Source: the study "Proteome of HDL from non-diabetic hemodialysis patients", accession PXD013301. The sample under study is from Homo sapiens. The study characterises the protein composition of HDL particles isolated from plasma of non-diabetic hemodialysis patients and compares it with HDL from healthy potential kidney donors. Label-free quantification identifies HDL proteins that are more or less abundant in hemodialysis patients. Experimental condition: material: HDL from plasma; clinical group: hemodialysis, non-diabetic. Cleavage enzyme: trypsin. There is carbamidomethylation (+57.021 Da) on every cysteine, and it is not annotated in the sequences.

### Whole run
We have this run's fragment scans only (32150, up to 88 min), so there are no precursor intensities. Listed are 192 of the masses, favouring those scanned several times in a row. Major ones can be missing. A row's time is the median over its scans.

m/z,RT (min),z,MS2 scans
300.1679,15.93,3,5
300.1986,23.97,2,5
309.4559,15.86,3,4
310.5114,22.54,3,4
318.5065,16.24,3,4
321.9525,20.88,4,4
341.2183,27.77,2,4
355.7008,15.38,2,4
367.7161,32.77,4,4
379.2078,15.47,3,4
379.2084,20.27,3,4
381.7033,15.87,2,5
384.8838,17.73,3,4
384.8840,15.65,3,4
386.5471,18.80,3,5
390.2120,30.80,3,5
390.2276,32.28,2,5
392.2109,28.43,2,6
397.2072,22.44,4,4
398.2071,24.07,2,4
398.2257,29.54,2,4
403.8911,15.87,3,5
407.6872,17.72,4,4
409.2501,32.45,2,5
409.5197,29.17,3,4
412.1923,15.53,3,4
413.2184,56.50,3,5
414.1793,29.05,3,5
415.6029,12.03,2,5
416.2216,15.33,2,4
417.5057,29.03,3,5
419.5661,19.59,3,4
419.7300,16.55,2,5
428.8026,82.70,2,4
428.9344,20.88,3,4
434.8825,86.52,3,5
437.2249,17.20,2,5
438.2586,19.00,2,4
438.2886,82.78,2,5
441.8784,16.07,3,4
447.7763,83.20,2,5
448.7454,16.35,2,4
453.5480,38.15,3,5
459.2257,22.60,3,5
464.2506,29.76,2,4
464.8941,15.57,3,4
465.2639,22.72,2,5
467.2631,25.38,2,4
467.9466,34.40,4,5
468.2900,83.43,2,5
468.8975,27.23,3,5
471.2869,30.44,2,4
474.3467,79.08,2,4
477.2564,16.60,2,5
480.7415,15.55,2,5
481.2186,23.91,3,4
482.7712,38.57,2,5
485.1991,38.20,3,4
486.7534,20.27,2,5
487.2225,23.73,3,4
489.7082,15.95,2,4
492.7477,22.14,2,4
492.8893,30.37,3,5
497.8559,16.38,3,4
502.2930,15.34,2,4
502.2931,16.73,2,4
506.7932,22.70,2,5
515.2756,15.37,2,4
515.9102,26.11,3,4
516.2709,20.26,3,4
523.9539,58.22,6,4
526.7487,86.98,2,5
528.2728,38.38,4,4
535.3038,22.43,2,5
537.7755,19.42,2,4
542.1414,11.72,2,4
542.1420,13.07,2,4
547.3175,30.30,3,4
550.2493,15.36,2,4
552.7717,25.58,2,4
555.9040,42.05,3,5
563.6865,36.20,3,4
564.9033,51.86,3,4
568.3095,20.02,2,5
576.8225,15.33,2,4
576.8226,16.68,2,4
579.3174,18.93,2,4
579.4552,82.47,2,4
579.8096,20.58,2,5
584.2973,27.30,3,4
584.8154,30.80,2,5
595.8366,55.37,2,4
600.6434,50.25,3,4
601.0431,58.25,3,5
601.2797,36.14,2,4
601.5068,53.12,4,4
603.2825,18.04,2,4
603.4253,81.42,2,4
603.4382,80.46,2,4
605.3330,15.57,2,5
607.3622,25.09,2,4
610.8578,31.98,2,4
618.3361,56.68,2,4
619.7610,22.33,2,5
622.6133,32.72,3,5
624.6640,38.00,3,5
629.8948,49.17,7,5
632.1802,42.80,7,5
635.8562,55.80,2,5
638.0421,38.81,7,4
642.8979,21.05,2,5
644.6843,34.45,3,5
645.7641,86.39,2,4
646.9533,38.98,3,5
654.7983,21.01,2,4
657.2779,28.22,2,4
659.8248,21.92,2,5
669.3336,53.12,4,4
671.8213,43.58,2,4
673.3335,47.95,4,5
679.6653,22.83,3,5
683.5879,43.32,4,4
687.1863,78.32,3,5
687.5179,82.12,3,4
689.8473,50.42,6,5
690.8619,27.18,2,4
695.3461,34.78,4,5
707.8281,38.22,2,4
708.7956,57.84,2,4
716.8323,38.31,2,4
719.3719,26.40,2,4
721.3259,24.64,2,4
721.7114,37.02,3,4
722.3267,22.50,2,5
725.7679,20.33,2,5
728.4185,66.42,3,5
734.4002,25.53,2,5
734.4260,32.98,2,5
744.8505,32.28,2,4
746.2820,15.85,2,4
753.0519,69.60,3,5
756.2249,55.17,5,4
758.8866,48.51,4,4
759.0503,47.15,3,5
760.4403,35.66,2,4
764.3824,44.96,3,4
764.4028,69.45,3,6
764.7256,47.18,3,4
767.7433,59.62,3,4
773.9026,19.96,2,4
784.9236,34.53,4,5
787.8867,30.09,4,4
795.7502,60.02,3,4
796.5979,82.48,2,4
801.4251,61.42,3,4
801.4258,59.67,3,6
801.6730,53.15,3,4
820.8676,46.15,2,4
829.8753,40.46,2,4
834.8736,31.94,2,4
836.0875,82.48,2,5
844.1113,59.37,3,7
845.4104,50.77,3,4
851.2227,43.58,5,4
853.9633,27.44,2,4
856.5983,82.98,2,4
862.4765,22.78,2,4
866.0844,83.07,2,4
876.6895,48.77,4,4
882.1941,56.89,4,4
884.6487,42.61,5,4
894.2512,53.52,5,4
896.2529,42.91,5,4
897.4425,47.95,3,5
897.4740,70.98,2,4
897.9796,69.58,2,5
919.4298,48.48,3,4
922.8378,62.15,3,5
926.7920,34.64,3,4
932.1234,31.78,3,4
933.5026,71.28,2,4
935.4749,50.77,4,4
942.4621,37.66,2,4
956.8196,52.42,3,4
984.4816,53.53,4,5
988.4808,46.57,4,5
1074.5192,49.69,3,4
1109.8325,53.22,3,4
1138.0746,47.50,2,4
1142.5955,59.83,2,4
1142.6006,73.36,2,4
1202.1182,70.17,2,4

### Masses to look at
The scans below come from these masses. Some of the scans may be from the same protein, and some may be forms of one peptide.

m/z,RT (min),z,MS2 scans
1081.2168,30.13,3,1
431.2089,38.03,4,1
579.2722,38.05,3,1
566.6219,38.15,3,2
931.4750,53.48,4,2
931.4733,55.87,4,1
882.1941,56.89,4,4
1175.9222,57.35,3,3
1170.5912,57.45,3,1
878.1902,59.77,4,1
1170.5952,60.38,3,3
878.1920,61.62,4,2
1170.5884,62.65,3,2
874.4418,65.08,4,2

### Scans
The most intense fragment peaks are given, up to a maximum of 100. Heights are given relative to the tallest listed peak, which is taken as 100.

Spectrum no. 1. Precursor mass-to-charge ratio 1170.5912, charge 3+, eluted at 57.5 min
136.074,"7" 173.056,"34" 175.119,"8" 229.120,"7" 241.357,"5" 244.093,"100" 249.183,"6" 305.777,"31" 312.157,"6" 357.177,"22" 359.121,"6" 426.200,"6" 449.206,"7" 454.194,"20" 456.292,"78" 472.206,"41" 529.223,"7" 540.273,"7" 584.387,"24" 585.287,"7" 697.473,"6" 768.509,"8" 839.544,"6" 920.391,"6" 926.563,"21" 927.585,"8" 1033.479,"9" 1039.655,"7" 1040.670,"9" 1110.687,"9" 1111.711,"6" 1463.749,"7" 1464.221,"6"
Annotated peaks:
Y immonium 136.07
b2 173.06
y1 175.12
internal ID 229.12
b3 244.09
b4 357.18
internal DLGY 449.21
b5-H2O 454.19
y4 456.29
b5 472.21
y5 584.39
b6 585.29
y6 697.47
y7 768.51
y8 839.54
b9 920.39
y9 926.56
b10 1033.48
y10 1039.66
y11 1110.69
Candidate: DGAIDLGYDLLM[+15.9949]TMAGMSGGPM[+15.9949]GLAISAALKPALR (doubtful) or DGAIDLGYDLLMTMAGM[+15.9949]SGGPM[+15.9949]GLAISAALKPALR (doubtful) or DGAIDLGYDLLMTM[+15.9949]AGMSGGPM[+15.9949]GLAISAALKPALR (doubtful) or DGAIDLGYDLLM[+15.9949]TMAGM[+15.9949]SGGPMGLAISAALKPALR (doubtful)

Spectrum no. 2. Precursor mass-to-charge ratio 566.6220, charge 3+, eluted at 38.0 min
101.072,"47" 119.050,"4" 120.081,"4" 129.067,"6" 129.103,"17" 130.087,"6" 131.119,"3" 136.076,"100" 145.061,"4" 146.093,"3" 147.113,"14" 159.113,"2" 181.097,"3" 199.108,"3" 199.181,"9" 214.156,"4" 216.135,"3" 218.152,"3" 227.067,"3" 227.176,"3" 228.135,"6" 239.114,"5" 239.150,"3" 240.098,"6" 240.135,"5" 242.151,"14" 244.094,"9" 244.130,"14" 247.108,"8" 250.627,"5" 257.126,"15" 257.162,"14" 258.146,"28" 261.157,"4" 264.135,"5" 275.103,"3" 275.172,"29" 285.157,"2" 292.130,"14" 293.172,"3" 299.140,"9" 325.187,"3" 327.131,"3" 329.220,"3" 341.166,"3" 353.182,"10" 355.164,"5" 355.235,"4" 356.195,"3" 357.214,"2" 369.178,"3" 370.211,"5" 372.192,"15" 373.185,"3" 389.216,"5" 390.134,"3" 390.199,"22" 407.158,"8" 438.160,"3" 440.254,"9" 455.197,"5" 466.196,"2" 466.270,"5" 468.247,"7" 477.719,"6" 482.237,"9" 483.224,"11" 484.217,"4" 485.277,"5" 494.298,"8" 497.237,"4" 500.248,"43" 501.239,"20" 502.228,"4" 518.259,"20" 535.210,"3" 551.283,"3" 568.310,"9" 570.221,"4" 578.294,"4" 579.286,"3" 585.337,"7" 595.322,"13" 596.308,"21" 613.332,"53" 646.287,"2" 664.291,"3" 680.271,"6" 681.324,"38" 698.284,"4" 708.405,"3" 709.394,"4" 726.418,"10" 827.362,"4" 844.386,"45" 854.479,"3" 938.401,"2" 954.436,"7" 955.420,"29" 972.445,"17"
Annotated peaks:
Q immonium 101.07
y1-H2O 129.10
y1-NH3 130.09
Y immonium 136.08
b2 145.06
y1 147.11
internal LI-CO 199.18
internal QL-CO 214.16
a3 216.14
internal LI 227.18
internal VQ 228.14
internal QL 242.15
internal QD 244.09
b3 244.13
y4-H2O(2+) 250.63
internal QQ 257.13
y2-H2O 257.16
y2-NH3 258.15
internal QY-CO 264.14
y2 275.17
internal GVQ 285.16
internal QY 292.13
y5(2+) 341.17
b4-NH3 355.16
internal QLI 355.24
internal VQQ 356.20
internal QQL 370.21
b4 372.19
y3 390.20
internal YQD 407.16
internal QYY 455.20
y7-H2O(2+) 477.72
b5-H2O 482.24
b5-NH3 483.22
b5 500.25
y4 518.26
internal YYQD 570.22
a6 585.34
b6-H2O 595.32
b6-NH3 596.31
b6 613.33
y5-NH3 664.29
y5 681.32
b7-H2O 708.41
b7-NH3 709.39
b7 726.42
y6-NH3 827.36
y6 844.39
b8 854.48
y7-H2O 954.44
y7-NH3 955.42
y7 972.45
Candidate: SGVQQLIQYYQDQK (confident)

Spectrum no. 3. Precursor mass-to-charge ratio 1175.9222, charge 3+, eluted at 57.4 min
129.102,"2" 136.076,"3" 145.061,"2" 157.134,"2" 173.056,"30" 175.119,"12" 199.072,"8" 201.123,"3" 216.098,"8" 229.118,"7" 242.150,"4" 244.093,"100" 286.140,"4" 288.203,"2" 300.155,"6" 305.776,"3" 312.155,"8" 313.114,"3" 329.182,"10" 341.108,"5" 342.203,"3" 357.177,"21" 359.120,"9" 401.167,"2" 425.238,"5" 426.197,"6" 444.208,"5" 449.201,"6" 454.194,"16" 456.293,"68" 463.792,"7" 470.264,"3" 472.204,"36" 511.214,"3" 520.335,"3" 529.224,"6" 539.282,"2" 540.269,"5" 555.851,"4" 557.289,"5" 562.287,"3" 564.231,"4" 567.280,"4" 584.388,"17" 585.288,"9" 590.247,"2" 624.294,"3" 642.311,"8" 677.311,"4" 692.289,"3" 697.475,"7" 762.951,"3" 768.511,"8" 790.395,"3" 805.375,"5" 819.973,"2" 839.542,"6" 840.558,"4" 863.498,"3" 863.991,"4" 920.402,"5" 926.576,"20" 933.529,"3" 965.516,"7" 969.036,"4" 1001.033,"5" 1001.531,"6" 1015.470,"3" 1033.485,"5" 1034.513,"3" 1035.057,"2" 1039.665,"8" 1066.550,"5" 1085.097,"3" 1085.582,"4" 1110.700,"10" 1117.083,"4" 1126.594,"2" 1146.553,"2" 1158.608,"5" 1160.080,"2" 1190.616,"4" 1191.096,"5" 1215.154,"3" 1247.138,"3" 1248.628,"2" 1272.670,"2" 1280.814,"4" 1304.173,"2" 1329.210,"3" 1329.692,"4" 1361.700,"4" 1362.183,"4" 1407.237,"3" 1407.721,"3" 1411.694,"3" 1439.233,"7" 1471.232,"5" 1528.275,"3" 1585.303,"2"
Annotated peaks:
Y immonium 136.08
a2 145.06
b2 173.06
y1 175.12
internal IS 201.12
a3 216.10
internal ID 229.12
internal GAI 242.15
b3 244.09
internal DLG 286.14
y2 288.20
internal AID 300.16
a4 329.18
internal IDL 342.20
b4 357.18
a5 444.21
internal DLGY 449.20
b5-H2O 454.19
y4 456.29
y9(2+) 463.79
b5 472.20
y10(2+) 520.34
y11(2+) 555.85
a6 557.29
b6-H2O 567.28
y5 584.39
b6 585.29
b7-H2O 624.29
b7 642.31
y6 697.48
y15(2+) 762.95
y7 768.51
b8 805.38
y17(2+) 819.97
y8 839.54
b9 920.40
y9 926.58
b10-H2O 1015.47
b10 1033.49
y10 1039.67
y11 1110.70
y25(2+) 1247.14
y13 1280.81
y29-CH4SO(2+) 1439.23
y29(2+) 1471.23
y31(2+) 1585.30
Candidate: DGAIDLGYDLLMTM[+31.9898]AGMSGGPM[+15.9949]GLAISAALKPALR (doubtful) or DGAIDLGYDLLM[+31.9898]TMAGMSGGPM[+15.9949]GLAISAALKPALR (doubtful) or DGAIDLGYDLLMTMAGM[+31.9898]SGGPM[+15.9949]GLAISAALKPALR (doubtful)

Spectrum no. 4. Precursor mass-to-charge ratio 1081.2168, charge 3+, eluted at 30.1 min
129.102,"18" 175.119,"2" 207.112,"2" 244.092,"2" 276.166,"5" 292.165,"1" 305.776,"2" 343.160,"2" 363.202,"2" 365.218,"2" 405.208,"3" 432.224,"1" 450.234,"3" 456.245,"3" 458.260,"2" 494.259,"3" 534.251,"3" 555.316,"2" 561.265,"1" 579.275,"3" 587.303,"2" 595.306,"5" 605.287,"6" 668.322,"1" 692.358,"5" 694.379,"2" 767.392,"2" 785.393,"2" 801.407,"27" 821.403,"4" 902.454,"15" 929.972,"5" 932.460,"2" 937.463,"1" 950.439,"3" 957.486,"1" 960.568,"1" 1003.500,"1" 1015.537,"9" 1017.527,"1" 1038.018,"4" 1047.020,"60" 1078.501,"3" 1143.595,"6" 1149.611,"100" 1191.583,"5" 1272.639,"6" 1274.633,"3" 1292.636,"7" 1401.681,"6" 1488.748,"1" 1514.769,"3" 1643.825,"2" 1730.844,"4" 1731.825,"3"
Annotated peaks: no ion series assigned
Candidate: no peptide assigned

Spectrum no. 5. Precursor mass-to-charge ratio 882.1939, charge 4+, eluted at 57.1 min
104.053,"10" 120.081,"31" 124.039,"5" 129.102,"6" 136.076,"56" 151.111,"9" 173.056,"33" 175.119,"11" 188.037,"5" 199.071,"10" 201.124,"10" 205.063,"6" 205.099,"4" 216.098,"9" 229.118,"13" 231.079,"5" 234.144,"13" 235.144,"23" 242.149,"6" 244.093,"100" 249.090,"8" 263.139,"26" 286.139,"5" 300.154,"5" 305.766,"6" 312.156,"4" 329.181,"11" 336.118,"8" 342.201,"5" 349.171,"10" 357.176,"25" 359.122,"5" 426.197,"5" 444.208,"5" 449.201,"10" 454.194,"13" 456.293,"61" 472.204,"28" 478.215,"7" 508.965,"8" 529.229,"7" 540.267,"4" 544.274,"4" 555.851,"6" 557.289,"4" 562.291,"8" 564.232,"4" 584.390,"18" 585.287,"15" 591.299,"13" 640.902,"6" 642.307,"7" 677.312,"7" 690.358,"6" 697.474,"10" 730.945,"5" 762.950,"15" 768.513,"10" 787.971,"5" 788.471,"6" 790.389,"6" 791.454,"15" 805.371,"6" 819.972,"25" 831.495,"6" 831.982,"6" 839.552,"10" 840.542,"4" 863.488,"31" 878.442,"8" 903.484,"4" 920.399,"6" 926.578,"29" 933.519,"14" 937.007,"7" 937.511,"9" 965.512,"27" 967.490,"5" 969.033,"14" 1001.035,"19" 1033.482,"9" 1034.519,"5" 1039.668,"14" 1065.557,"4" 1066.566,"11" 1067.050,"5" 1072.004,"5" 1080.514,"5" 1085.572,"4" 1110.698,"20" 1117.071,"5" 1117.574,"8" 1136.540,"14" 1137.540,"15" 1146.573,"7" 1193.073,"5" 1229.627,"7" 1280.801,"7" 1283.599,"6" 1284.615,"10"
Annotated peaks:
M immonium 104.05
Y immonium 136.08
b2 173.06
y1 175.12
internal IS 201.12
internal M[+15.9949]G 205.06
a3 216.10
internal ID 229.12
internal GAI 242.15
b3 244.09
internal DLG 286.14
internal AID 300.15
a4 329.18
internal GYD 336.12
internal IDL 342.20
b4 357.18
a5 444.21
internal DLGY 449.20
b5-H2O 454.19
y4 456.29
b5 472.20
y15(3+) 508.97
y11(2+) 555.85
a6 557.29
y5 584.39
b6 585.29
y13(2+) 640.90
b7 642.31
y6 697.47
y15(2+) 762.95
y7 768.51
y17-CH4SO(2+) 787.97
y17-CH4SO(2+) isotope 788.47
y16(2+) 791.45
b8 805.37
y17(2+) 819.97
y8 839.55
y18(2+) 863.49
b9 920.40
y9 926.58
b10 1033.48
y10 1039.67
y22-H2O(2+) 1065.56
y11 1110.70
b11 1146.57
y13 1280.80
Candidate: DGAIDLGYDLLMTMAGM[+31.9898]SGGPM[+15.9949]GLAISAALKPALR (tentative) or DGAIDLGYDLLM[+15.9949]TMAGMSGGPM[+31.9898]GLAISAALKPALR (doubtful) or DGAIDLGYDLLM[+15.9949]TMAGM[+31.9898]SGGPMGLAISAALKPALR (doubtful)

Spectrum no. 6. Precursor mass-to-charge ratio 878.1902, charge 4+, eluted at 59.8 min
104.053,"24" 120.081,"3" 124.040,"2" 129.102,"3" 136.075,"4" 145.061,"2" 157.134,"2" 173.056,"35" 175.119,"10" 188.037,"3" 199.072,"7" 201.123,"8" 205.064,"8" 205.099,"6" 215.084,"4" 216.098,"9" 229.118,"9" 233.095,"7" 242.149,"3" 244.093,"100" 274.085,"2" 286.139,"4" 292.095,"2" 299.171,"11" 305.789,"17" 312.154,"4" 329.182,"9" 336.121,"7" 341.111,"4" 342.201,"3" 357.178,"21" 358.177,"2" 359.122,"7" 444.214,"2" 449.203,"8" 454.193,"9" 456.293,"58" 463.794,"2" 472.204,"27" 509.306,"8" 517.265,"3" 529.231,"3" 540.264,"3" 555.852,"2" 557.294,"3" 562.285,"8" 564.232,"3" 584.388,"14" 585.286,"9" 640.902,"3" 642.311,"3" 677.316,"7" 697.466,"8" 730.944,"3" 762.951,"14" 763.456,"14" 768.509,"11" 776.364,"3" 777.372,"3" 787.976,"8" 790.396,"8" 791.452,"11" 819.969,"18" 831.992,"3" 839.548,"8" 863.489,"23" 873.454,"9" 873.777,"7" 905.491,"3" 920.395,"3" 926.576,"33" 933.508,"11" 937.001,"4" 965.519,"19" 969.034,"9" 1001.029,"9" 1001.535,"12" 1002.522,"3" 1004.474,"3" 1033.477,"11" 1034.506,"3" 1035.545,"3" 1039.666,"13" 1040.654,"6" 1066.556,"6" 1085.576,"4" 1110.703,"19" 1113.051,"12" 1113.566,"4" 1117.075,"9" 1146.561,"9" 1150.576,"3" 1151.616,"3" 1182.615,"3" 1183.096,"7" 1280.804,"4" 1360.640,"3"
Annotated peaks:
M immonium 104.05
Y immonium 136.08
a2 145.06
b2 173.06
y1 175.12
internal IS 201.12
internal GM[+15.9949] 205.06
internal MT-CO 205.10
internal MT-H2O 215.08
a3 216.10
internal ID 229.12
internal MT 233.10
internal GAI 242.15
b3 244.09
internal GM[+15.9949]S-H2O 274.09
internal DLG 286.14
internal GM[+15.9949]S 292.10
a4 329.18
internal GYD 336.12
internal IDL 342.20
b4 357.18
internal DLGY 449.20
b5-H2O 454.19
y4 456.29
y9(2+) 463.79
b5 472.20
y11(2+) 555.85
a6 557.29
y5 584.39
b6 585.29
y13(2+) 640.90
b7 642.31
y6 697.47
y15(2+) 762.95
y15(2+) isotope 763.46
y7 768.51
y17-CH4SO(2+) 787.98
y16(2+) 791.45
y17(2+) 819.97
y8 839.55
y18(2+) 863.49
b9 920.40
y9 926.58
y19(2+) 937.00
y20(2+) 965.52
y21-CH4SO(2+) 969.03
y21(2+) 1001.03
y21(2+) isotope 1001.54
b10 1033.48
y10 1039.67
y22(2+) 1066.56
y11 1110.70
y23(2+) 1117.08
b11 1146.56
y24(2+) 1182.62
y13 1280.80
b13-H2O 1360.64
Candidate: DGAIDLGYDLLMTMAGM[+15.9949]SGGPM[+15.9949]GLAISAALKPALR (confident)

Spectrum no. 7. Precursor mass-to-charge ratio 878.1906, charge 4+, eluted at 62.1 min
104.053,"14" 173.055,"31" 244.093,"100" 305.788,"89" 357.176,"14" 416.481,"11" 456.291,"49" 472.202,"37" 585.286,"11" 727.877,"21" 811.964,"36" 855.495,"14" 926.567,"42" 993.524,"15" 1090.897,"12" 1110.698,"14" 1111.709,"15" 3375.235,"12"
Annotated peaks:
M immonium 104.05
b2 173.06
b3 244.09
b4 357.18
y4 456.29
b5 472.20
b6 585.29
y17(2+) 811.96
y18(2+) 855.50
y9 926.57
y11 1110.70
y11 isotope 1111.71
Candidate: DGAIDLGYDLLM[+15.9949]TM[+15.9949]AGMSGGPMGLAISAALKPALR (tentative) or DGAIDLGYDLLMTM[+15.9949]AGM[+15.9949]SGGPMGLAISAALKPALR (doubtful) or DGAIDLGYDLLM[+15.9949]TMAGM[+15.9949]SGGPMGLAISAALKPALR (doubtful)

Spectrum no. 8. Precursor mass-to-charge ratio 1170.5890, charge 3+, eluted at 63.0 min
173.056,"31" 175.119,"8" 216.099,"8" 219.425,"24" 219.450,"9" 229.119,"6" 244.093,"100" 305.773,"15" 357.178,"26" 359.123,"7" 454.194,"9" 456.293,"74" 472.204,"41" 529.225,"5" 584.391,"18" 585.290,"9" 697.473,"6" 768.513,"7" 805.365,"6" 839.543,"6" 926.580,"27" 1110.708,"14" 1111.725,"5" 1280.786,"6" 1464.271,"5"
Annotated peaks:
b2 173.06
y1 175.12
a3 216.10
internal ID 229.12
b3 244.09
b4 357.18
b5-H2O 454.19
y4 456.29
b5 472.20
y5 584.39
b6 585.29
y6 697.47
y7 768.51
b8 805.37
y8 839.54
y9 926.58
y11 1110.71
Candidate: DGAIDLGYDLLM[+15.9949]TMAGM[+15.9949]SGGPMGLAISAALKPALR (doubtful) or DGAIDLGYDLLM[+15.9949]TM[+15.9949]AGMSGGPMGLAISAALKPALR (doubtful) or DGAIDLGYDLLMTM[+15.9949]AGM[+15.9949]SGGPMGLAISAALKPALR (doubtful) or DGAIDLGYDLLM[+15.9949]TMAGMSGGPM[+15.9949]GLAISAALKPALR (doubtful)

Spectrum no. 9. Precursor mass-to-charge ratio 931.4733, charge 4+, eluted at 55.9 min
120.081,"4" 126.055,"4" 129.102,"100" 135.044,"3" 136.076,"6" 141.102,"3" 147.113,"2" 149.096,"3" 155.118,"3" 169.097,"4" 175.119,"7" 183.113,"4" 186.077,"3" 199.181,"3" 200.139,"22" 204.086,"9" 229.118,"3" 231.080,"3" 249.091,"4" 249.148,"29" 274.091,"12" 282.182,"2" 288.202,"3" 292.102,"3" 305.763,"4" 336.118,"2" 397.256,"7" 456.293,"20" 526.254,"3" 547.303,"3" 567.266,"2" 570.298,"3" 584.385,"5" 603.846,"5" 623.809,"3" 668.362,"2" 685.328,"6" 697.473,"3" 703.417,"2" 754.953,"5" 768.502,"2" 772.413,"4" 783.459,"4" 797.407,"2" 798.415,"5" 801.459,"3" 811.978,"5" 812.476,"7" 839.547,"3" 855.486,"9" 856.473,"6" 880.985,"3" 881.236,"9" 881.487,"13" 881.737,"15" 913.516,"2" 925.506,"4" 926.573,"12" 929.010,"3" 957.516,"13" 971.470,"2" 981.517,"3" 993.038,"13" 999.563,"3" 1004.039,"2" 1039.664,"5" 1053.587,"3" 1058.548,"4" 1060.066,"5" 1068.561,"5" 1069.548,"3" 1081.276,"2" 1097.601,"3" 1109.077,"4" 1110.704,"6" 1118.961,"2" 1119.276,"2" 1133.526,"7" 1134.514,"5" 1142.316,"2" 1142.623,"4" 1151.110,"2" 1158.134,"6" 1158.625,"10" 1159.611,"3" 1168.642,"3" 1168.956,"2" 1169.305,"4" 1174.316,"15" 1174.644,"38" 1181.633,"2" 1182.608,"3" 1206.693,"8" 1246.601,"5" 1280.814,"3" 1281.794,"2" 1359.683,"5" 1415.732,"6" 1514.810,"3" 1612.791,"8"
Against scan 6, the neutral mass is about 213.13 Da heavier. The peaks in common include scan 6's y6, y7, y8, y9, y10, y11, y13 and y24(2+). Moved by the same mass: scan 6's b4 to 570.30 (b6 here), b5 to 685.33 (b7 here), b6 to 798.42 (b8 here), b9 to 1133.53 (b11 here), b10 to 1246.60 (b12 here).
Annotated peaks:
Y immonium 136.08
y1 175.12
internal PAL 282.18
y2 288.20
internal GYD 336.12
y4 456.29
b11(2+) 567.27
b6 570.30
y5 584.39
b12(2+) 623.81
b7 685.33
y6 697.47
y15(2+) 754.95
y7 768.50
y16(2+) 783.46
b8 798.42
y17(2+) 811.98
y17(2+) isotope 812.48
y8 839.55
y18(2+) 855.49
y9 926.57
y19(2+) 929.01
y20(2+) 957.52
y21(2+) 993.04
y10 1039.66
y22(2+) 1058.55
y23(2+) 1109.08
y11 1110.70
b11 1133.53
y24(2+) 1182.61
b12 1246.60
y13 1280.81
b13 1359.68
Candidate: GRDGAIDLGYDLLM[+15.9949]TMAGM[+15.9949]SGGPMGLAISAALKPALR (fairly confident) or GRDGAIDLGYDLLMTM[+15.9949]AGM[+15.9949]SGGPMGLAISAALKPALR (doubtful)

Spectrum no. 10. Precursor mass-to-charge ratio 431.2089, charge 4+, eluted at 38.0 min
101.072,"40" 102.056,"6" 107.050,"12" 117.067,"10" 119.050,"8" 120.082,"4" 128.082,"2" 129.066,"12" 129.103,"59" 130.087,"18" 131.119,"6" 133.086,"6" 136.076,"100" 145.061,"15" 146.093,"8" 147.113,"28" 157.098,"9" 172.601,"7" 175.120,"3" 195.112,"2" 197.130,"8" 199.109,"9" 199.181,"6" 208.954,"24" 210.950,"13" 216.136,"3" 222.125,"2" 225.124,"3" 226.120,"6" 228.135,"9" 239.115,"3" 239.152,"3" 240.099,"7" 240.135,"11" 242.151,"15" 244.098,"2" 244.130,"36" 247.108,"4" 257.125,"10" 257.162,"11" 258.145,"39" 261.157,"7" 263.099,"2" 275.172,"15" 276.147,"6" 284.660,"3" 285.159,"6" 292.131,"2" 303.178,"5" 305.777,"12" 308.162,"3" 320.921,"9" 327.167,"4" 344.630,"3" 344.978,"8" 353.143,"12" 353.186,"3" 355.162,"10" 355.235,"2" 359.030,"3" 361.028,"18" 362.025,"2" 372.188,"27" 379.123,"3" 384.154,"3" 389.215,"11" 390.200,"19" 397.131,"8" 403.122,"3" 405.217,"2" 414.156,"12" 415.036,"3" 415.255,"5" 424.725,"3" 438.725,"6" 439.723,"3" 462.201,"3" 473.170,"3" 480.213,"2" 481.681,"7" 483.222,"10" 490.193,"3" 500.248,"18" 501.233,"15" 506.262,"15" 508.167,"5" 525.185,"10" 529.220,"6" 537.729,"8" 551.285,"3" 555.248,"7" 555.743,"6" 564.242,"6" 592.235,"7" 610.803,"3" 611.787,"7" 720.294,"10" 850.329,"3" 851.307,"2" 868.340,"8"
Against scan 2, this peptide measures about 23.96 Da heavier. Shared peaks include scan 2's b2, b3, b4, b5, y1 and y2. Moved by the same mass, divided by the ion's charge: scan 2's y3 to 414.16, y5(2+) to 353.14, y6 to 868.34.
Annotated peaks:
Q immonium 101.07
a2 117.07
y1-H2O 129.10
y1-NH3 130.09
Y immonium 136.08
b2 145.06
y1 147.11
internal GV 157.10
a3 216.14
b3-H2O 226.12
internal VQ 228.14
internal QL 242.15
b3 244.13
internal QQ 257.13
y2-H2O 257.16
y2-NH3 258.15
y4-NH3(2+) 263.10
y2 275.17
internal GVQ 285.16
internal QY 292.13
y5-NH3(2+) 344.63
y5(2+) 353.14
b4-NH3 355.16
internal QLI 355.24
b4 372.19
y3-NH3 397.13
internal IQY 405.22
y3 414.16
b5-NH3 483.22
y7-NH3(2+) 490.19
b5 500.25
y4-NH3 525.19
y8(2+) 555.25
y9(2+) 611.79
y6-H2O 850.33
y6 868.34
Candidate: SGVQQLIQYYQDQK with an aluminium ion in place of three protons (+23.958 Da); the site is not settled (fairly confident)

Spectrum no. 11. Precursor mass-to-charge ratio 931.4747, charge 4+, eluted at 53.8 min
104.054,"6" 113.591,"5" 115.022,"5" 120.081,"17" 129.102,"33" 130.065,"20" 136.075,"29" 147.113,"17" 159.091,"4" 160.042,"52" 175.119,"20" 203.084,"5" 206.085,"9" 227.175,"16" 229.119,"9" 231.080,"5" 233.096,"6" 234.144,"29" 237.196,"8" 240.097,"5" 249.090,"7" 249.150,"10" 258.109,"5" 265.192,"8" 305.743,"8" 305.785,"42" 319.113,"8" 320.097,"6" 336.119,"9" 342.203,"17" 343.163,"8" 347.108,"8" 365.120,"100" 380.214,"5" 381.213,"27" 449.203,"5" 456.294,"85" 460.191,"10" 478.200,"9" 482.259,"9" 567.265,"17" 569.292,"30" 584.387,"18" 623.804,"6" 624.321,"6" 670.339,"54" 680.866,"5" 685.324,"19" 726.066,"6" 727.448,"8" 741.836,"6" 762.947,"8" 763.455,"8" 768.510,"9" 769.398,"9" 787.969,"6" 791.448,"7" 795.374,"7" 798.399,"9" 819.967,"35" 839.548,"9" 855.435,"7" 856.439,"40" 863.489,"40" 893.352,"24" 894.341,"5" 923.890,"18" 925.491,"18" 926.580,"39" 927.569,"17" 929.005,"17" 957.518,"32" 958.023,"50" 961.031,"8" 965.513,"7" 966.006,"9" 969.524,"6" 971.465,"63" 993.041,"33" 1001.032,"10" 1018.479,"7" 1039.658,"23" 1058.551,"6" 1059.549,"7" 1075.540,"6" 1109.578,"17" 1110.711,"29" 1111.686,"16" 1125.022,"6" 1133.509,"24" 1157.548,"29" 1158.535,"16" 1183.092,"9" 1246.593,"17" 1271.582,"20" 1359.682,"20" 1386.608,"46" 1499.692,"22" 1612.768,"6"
The same precursor as scan 9, but 2 min earlier. A modification may sit on another residue here, which would move the fragments between the two sites. The peaks in common include scan 9's y8, y9, y10, y11, y19(2+), y20(2+), y21(2+) and y22(2+).
Annotated peaks:
M immonium 104.05
Y immonium 136.08
y1 175.12
internal GYD 336.12
internal IDL 342.20
b7(2+) 343.16
internal DLGY 449.20
y4 456.29
b11(2+) 567.27
y5 584.39
b12(2+) 623.80
b7 685.32
y15(2+) 762.95
y15(2+) isotope 763.46
y7 768.51
y17-CH4SO(2+) 787.97
y16(2+) 791.45
b15-H2O(2+) 795.37
b8 798.40
y17(2+) 819.97
y8 839.55
b9 855.44
y18(2+) 863.49
y9 926.58
y19(2+) 929.01
y20(2+) 957.52
y20(2+) isotope 958.02
y21-CH4SO(2+) 961.03
y21(2+) 993.04
b10 1018.48
y10 1039.66
y22(2+) 1058.55
y11 1110.71
b11 1133.51
b12 1246.59
b13 1359.68
Candidate: GRDGAIDLGYDLLM[+15.9949]TMAGMSGGPM[+15.9949]GLAISAALKPALR (leaning) or GRDGAIDLGYDLLMTM[+15.9949]AGMSGGPM[+15.9949]GLAISAALKPALR (doubtful)

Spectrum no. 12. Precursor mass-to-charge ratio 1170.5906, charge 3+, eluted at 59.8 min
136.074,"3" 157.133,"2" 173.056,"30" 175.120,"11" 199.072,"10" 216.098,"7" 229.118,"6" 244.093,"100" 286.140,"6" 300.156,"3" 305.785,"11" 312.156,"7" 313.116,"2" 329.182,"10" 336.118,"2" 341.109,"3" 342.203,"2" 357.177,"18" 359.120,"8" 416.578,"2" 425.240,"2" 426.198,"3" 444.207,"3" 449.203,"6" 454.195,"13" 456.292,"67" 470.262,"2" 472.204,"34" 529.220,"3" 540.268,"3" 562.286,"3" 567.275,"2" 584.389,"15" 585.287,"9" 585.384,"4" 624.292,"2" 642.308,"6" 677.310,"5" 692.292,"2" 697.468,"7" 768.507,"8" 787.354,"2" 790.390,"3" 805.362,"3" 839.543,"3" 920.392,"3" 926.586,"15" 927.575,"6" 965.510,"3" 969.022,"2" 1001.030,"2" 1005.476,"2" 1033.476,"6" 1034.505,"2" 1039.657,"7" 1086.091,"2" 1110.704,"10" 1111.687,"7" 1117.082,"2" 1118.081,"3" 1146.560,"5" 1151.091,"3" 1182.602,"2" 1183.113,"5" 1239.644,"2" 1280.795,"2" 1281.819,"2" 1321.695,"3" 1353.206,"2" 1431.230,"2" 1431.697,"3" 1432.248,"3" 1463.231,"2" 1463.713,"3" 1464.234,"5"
Same neutral mass as scan 6, at another charge and at about the same time. The peaks in common include scan 6's y9, y10, y11, y13, y20(2+), y21(2+), y23(2+) and y24(2+).
Annotated peaks:
Y immonium 136.07
b2 173.06
y1 175.12
a3 216.10
internal ID 229.12
b3 244.09
internal DLG 286.14
internal AID 300.16
a4 329.18
internal GYD 336.12
internal IDL 342.20
b4 357.18
a5 444.21
internal DLGY 449.20
b5-H2O 454.20
y4 456.29
b5 472.20
b6-H2O 567.28
y5 584.39
b6 585.29
b7-H2O 624.29
b7 642.31
y6 697.47
y7 768.51
b8-H2O 787.35
b8 805.36
y8 839.54
b9 920.39
y9 926.59
y20(2+) 965.51
y21(2+) 1001.03
b10 1033.48
y10 1039.66
y11 1110.70
y23(2+) 1117.08
b11 1146.56
y24(2+) 1182.60
y24(2+) isotope 1183.11
y13 1280.80
y27(2+) 1353.21
y29-CH4SO(2+) 1431.23
y29(2+) 1463.23
Candidate: DGAIDLGYDLLMTMAGM[+15.9949]SGGPM[+15.9949]GLAISAALKPALR (fairly confident)

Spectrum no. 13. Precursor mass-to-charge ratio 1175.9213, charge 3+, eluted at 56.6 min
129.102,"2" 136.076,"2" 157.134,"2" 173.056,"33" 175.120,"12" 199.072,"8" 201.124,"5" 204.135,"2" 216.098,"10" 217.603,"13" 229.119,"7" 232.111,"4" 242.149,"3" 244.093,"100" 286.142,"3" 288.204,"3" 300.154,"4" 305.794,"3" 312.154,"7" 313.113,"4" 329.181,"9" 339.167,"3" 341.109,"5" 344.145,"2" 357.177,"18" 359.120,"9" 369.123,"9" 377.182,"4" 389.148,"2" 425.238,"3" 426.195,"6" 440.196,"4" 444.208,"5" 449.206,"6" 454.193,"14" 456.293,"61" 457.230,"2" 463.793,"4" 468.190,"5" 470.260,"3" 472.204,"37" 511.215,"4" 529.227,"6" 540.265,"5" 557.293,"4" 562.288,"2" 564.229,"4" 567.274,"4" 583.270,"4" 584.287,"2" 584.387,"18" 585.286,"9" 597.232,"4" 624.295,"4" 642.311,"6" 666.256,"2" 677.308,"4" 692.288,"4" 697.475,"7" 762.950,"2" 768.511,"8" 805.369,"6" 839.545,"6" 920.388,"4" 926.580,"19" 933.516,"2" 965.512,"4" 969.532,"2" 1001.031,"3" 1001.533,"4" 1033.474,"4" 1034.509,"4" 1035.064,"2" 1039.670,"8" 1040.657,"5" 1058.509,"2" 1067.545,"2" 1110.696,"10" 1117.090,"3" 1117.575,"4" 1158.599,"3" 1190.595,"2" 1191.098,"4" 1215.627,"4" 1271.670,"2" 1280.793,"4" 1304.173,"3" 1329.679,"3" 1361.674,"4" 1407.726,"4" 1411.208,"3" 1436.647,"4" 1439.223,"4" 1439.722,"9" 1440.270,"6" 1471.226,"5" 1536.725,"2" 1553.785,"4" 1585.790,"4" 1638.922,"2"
Annotated peaks:
Y immonium 136.08
b2 173.06
y1 175.12
internal IS 201.12
a3 216.10
internal ID 229.12
internal GAI 242.15
b3 244.09
internal DLG 286.14
y2 288.20
internal AID 300.15
a4 329.18
b4-H2O 339.17
b4 357.18
a5 444.21
internal DLGY 449.21
b5-H2O 454.19
y4 456.29
y9(2+) 463.79
b5 472.20
a6 557.29
b6-H2O 567.27
y5 584.39
b6 585.29
b7-H2O 624.30
b7 642.31
y6 697.48
y7 768.51
b8 805.37
y8 839.55
b9 920.39
y9 926.58
y20(2+) 965.51
y21(2+) 1001.03
y21(2+) isotope 1001.53
b10 1033.47
y10 1039.67
y11 1110.70
y23(2+) 1117.09
y24-CH4SO(2+) 1158.60
y24(2+) 1190.60
y24(2+) isotope 1191.10
y13 1280.79
y29(2+) 1471.23
Candidate: DGAIDLGYDLLM[+15.9949]TMAGMSGGPM[+31.9898]GLAISAALKPALR (doubtful) or DGAIDLGYDLLM[+15.9949]TMAGM[+31.9898]SGGPMGLAISAALKPALR (doubtful) or DGAIDLGYDLLMTMAGM[+31.9898]SGGPM[+15.9949]GLAISAALKPALR (doubtful) or DGAIDLGYDLLMTM[+15.9949]AGM[+31.9898]SGGPMGLAISAALKPALR (doubtful)

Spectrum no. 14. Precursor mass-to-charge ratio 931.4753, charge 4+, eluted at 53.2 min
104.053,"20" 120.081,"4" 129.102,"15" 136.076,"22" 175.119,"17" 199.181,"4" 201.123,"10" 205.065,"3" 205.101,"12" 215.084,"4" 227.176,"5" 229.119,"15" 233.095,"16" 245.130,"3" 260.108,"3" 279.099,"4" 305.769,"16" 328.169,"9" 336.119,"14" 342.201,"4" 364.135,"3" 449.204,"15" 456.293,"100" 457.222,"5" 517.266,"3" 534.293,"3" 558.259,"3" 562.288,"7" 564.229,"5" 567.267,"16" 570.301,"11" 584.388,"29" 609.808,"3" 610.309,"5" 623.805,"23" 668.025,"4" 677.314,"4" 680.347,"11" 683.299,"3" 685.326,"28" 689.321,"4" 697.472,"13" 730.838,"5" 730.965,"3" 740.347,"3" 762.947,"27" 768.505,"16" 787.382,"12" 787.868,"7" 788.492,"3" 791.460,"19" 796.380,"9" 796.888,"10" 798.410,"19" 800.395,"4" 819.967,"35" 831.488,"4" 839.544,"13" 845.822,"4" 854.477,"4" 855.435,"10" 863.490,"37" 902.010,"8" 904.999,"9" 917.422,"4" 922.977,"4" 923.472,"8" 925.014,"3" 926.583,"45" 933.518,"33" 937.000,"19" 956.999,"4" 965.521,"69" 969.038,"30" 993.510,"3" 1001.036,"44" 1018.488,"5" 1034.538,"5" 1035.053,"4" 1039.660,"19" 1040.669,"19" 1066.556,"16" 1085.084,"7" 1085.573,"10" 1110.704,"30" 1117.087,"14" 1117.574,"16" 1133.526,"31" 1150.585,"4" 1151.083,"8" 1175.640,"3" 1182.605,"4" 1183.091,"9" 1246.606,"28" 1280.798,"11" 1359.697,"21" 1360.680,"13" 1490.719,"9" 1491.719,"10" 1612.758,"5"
The same precursor as scan 9, but 3 min earlier. A modification may sit on another residue here, which would move the fragments between the two sites. The peaks in common include scan 9's y6, y7, y8, y9, y10, y11, y13 and y24(2+).
Annotated peaks:
M immonium 104.05
Y immonium 136.08
y1 175.12
internal LL-CO 199.18
internal IS 201.12
internal GM[+15.9949] 205.07
internal MT-CO 205.10
internal MT-H2O 215.08
internal LL 227.18
internal ID 229.12
internal MT 233.10
internal LM 245.13
internal MAG 260.11
internal YD 279.10
internal GYD 336.12
internal IDL 342.20
internal MTM 364.14
internal DLGY 449.20
y4 456.29
b5 457.22
b11-H2O(2+) 558.26
b11(2+) 567.27
b6 570.30
y5 584.39
b12(2+) 623.81
b13(2+) 680.35
b7 685.33
y6 697.47
y15(2+) 762.95
y7 768.51
b15-H2O(2+) 787.38
b15-NH3(2+) 787.87
y16(2+) 791.46
b15(2+) 796.38
b15(2+) isotope 796.89
b8 798.41
y17(2+) 819.97
y18-CH4SO(2+) 831.49
y8 839.54
y18-H2O(2+) 854.48
b9 855.44
y18(2+) 863.49
b18-NH3(2+) 917.42
y9 926.58
y20-CH4SO(2+) 933.52
y19(2+) 937.00
y20-NH3(2+) 957.00
y20(2+) 965.52
y21-CH4SO(2+) 969.04
y21(2+) 1001.04
b10 1018.49
y10 1039.66
y10 isotope 1040.67
y22(2+) 1066.56
y23-CH4SO(2+) 1085.08
y11 1110.70
y23(2+) 1117.09
b11 1133.53
y24(2+) 1182.61
b12 1246.61
y13 1280.80
b13 1359.70
b14 1490.72
b14 isotope 1491.72
Candidate: GRDGAIDLGYDLLMTMAGM[+15.9949]SGGPM[+15.9949]GLAISAALKPALR (confident)

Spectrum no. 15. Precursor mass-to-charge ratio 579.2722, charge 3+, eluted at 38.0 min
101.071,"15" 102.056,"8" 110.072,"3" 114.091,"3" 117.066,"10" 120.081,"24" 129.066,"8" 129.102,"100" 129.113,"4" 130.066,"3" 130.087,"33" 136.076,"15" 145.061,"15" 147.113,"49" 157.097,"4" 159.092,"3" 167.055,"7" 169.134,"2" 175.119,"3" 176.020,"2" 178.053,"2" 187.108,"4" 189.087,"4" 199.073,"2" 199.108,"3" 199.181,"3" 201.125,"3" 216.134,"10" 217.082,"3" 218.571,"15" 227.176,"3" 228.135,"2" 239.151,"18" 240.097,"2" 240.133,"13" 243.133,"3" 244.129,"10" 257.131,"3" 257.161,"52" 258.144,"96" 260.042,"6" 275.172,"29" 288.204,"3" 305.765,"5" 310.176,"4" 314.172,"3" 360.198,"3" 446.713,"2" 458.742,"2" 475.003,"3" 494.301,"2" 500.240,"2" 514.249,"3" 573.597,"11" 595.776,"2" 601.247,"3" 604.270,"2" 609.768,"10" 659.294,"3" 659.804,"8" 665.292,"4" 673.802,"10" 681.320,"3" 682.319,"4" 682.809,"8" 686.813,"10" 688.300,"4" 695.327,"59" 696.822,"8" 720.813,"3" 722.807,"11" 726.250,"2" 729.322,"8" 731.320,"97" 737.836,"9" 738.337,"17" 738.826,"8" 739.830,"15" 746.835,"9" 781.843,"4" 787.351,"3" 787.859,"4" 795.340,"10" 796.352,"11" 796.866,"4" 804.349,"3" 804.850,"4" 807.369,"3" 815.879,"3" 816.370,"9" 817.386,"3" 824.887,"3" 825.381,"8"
Relative to scan 2, the neutral mass is about 37.95 Da heavier. The peaks in common include scan 2's b2, b3, b5, y1 and y2.
Annotated peaks:
Q immonium 101.07
a2 117.07
y1-H2O 129.10
y1-NH3 130.09
Y immonium 136.08
b2 145.06
y1 147.11
a3 216.13
b3 244.13
y2-H2O 257.16
y2-NH3 258.14
y2 275.17
b5 500.24
p-NH3(3+) 573.60
y10-H2O(2+) 673.80
y10(2+) 682.81
y11-H2O(2+) 737.84
y11-NH3(2+) 738.34
y11(2+) 746.84
y12-NH3(2+) 787.86
y13-H2O(2+) 815.88
y13-NH3(2+) 816.37
y13(2+) 824.89
Candidate: SGVQQLIQYYQDQK and a potassium ion in place of a proton (+37.956 Da), position not fixed by the fragments (fairly confident)

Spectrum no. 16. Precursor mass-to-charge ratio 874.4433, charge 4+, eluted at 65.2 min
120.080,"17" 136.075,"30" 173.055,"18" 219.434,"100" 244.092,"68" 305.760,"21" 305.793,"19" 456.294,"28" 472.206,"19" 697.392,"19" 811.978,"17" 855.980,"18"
Annotated peaks:
Y immonium 136.08
b2 173.06
b3 244.09
y4 456.29
b5 472.21
y17(2+) 811.98
Candidate: DGAIDLGYDLLMTM[+15.9949]AGMSGGPMGLAISAALKPALR via the M+1 peak (doubtful) or DGAIDLGYDLLM[+15.9949]TMAGMSGGPMGLAISAALKPALR via the M+1 peak (doubtful) or DGAIDLGYDLLMTMAGM[+15.9949]SGGPMGLAISAALKPALR via the M+1 peak (doubtful)

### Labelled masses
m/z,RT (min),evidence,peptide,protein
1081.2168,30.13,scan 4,unknown,-
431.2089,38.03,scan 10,"SGVQQLIQYYQDQK and an aluminium ion in place of three protons (+23.958 Da), position not fixed by the fragments",APOF
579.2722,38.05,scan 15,SGVQQLIQYYQDQK with a potassium ion in place of a proton (+37.956 Da) (unlocalised),APOF
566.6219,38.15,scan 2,SGVQQLIQYYQDQK,APOF
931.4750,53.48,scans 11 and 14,GRDGAIDLGYDLLMTMAGM[+15.9949]SGGPM[+15.9949]GLAISAALKPALR,APOF
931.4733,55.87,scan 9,GRDGAIDLGYDLLM[+15.9949]TMAGM[+15.9949]SGGPMGLAISAALKPALR (site uncertain),APOF
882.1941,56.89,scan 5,DGAIDLGYDLLMTMAGM[+31.9898]SGGPM[+15.9949]GLAISAALKPALR (site uncertain),APOF
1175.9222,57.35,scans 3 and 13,DGAIDLGYDLLM[+15.9949]TMAGMSGGPM[+31.9898]GLAISAALKPALR (site uncertain),APOF
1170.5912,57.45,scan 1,DGAIDLGYDLLM[+15.9949]TMAGMSGGPM[+15.9949]GLAISAALKPALR (only a guess),"APOF, if the peptide is right"
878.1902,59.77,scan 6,DGAIDLGYDLLMTMAGM[+15.9949]SGGPM[+15.9949]GLAISAALKPALR,APOF
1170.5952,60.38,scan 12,DGAIDLGYDLLMTMAGM[+15.9949]SGGPM[+15.9949]GLAISAALKPALR,APOF
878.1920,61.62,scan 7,DGAIDLGYDLLM[+15.9949]TM[+15.9949]AGMSGGPMGLAISAALKPALR (site uncertain),APOF
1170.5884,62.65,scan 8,DGAIDLGYDLLM[+15.9949]TMAGM[+15.9949]SGGPMGLAISAALKPALR (only a guess),"APOF, if the peptide is right"
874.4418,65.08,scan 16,DGAIDLGYDLLMTM[+15.9949]AGMSGGPMGLAISAALKPALR via the M+1 peak (only a guess),"APOF, if the peptide is right"

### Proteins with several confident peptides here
- Scans 2, 3, 5, 6, 7, 9, 10, 11, 12, 13, 14 and 15: 3 peptides of Apolipoprotein F (APOF, Q13790). These scans cover residues 214-264 of its 326 residues. Scans 1, 8 and 16 may belong here too.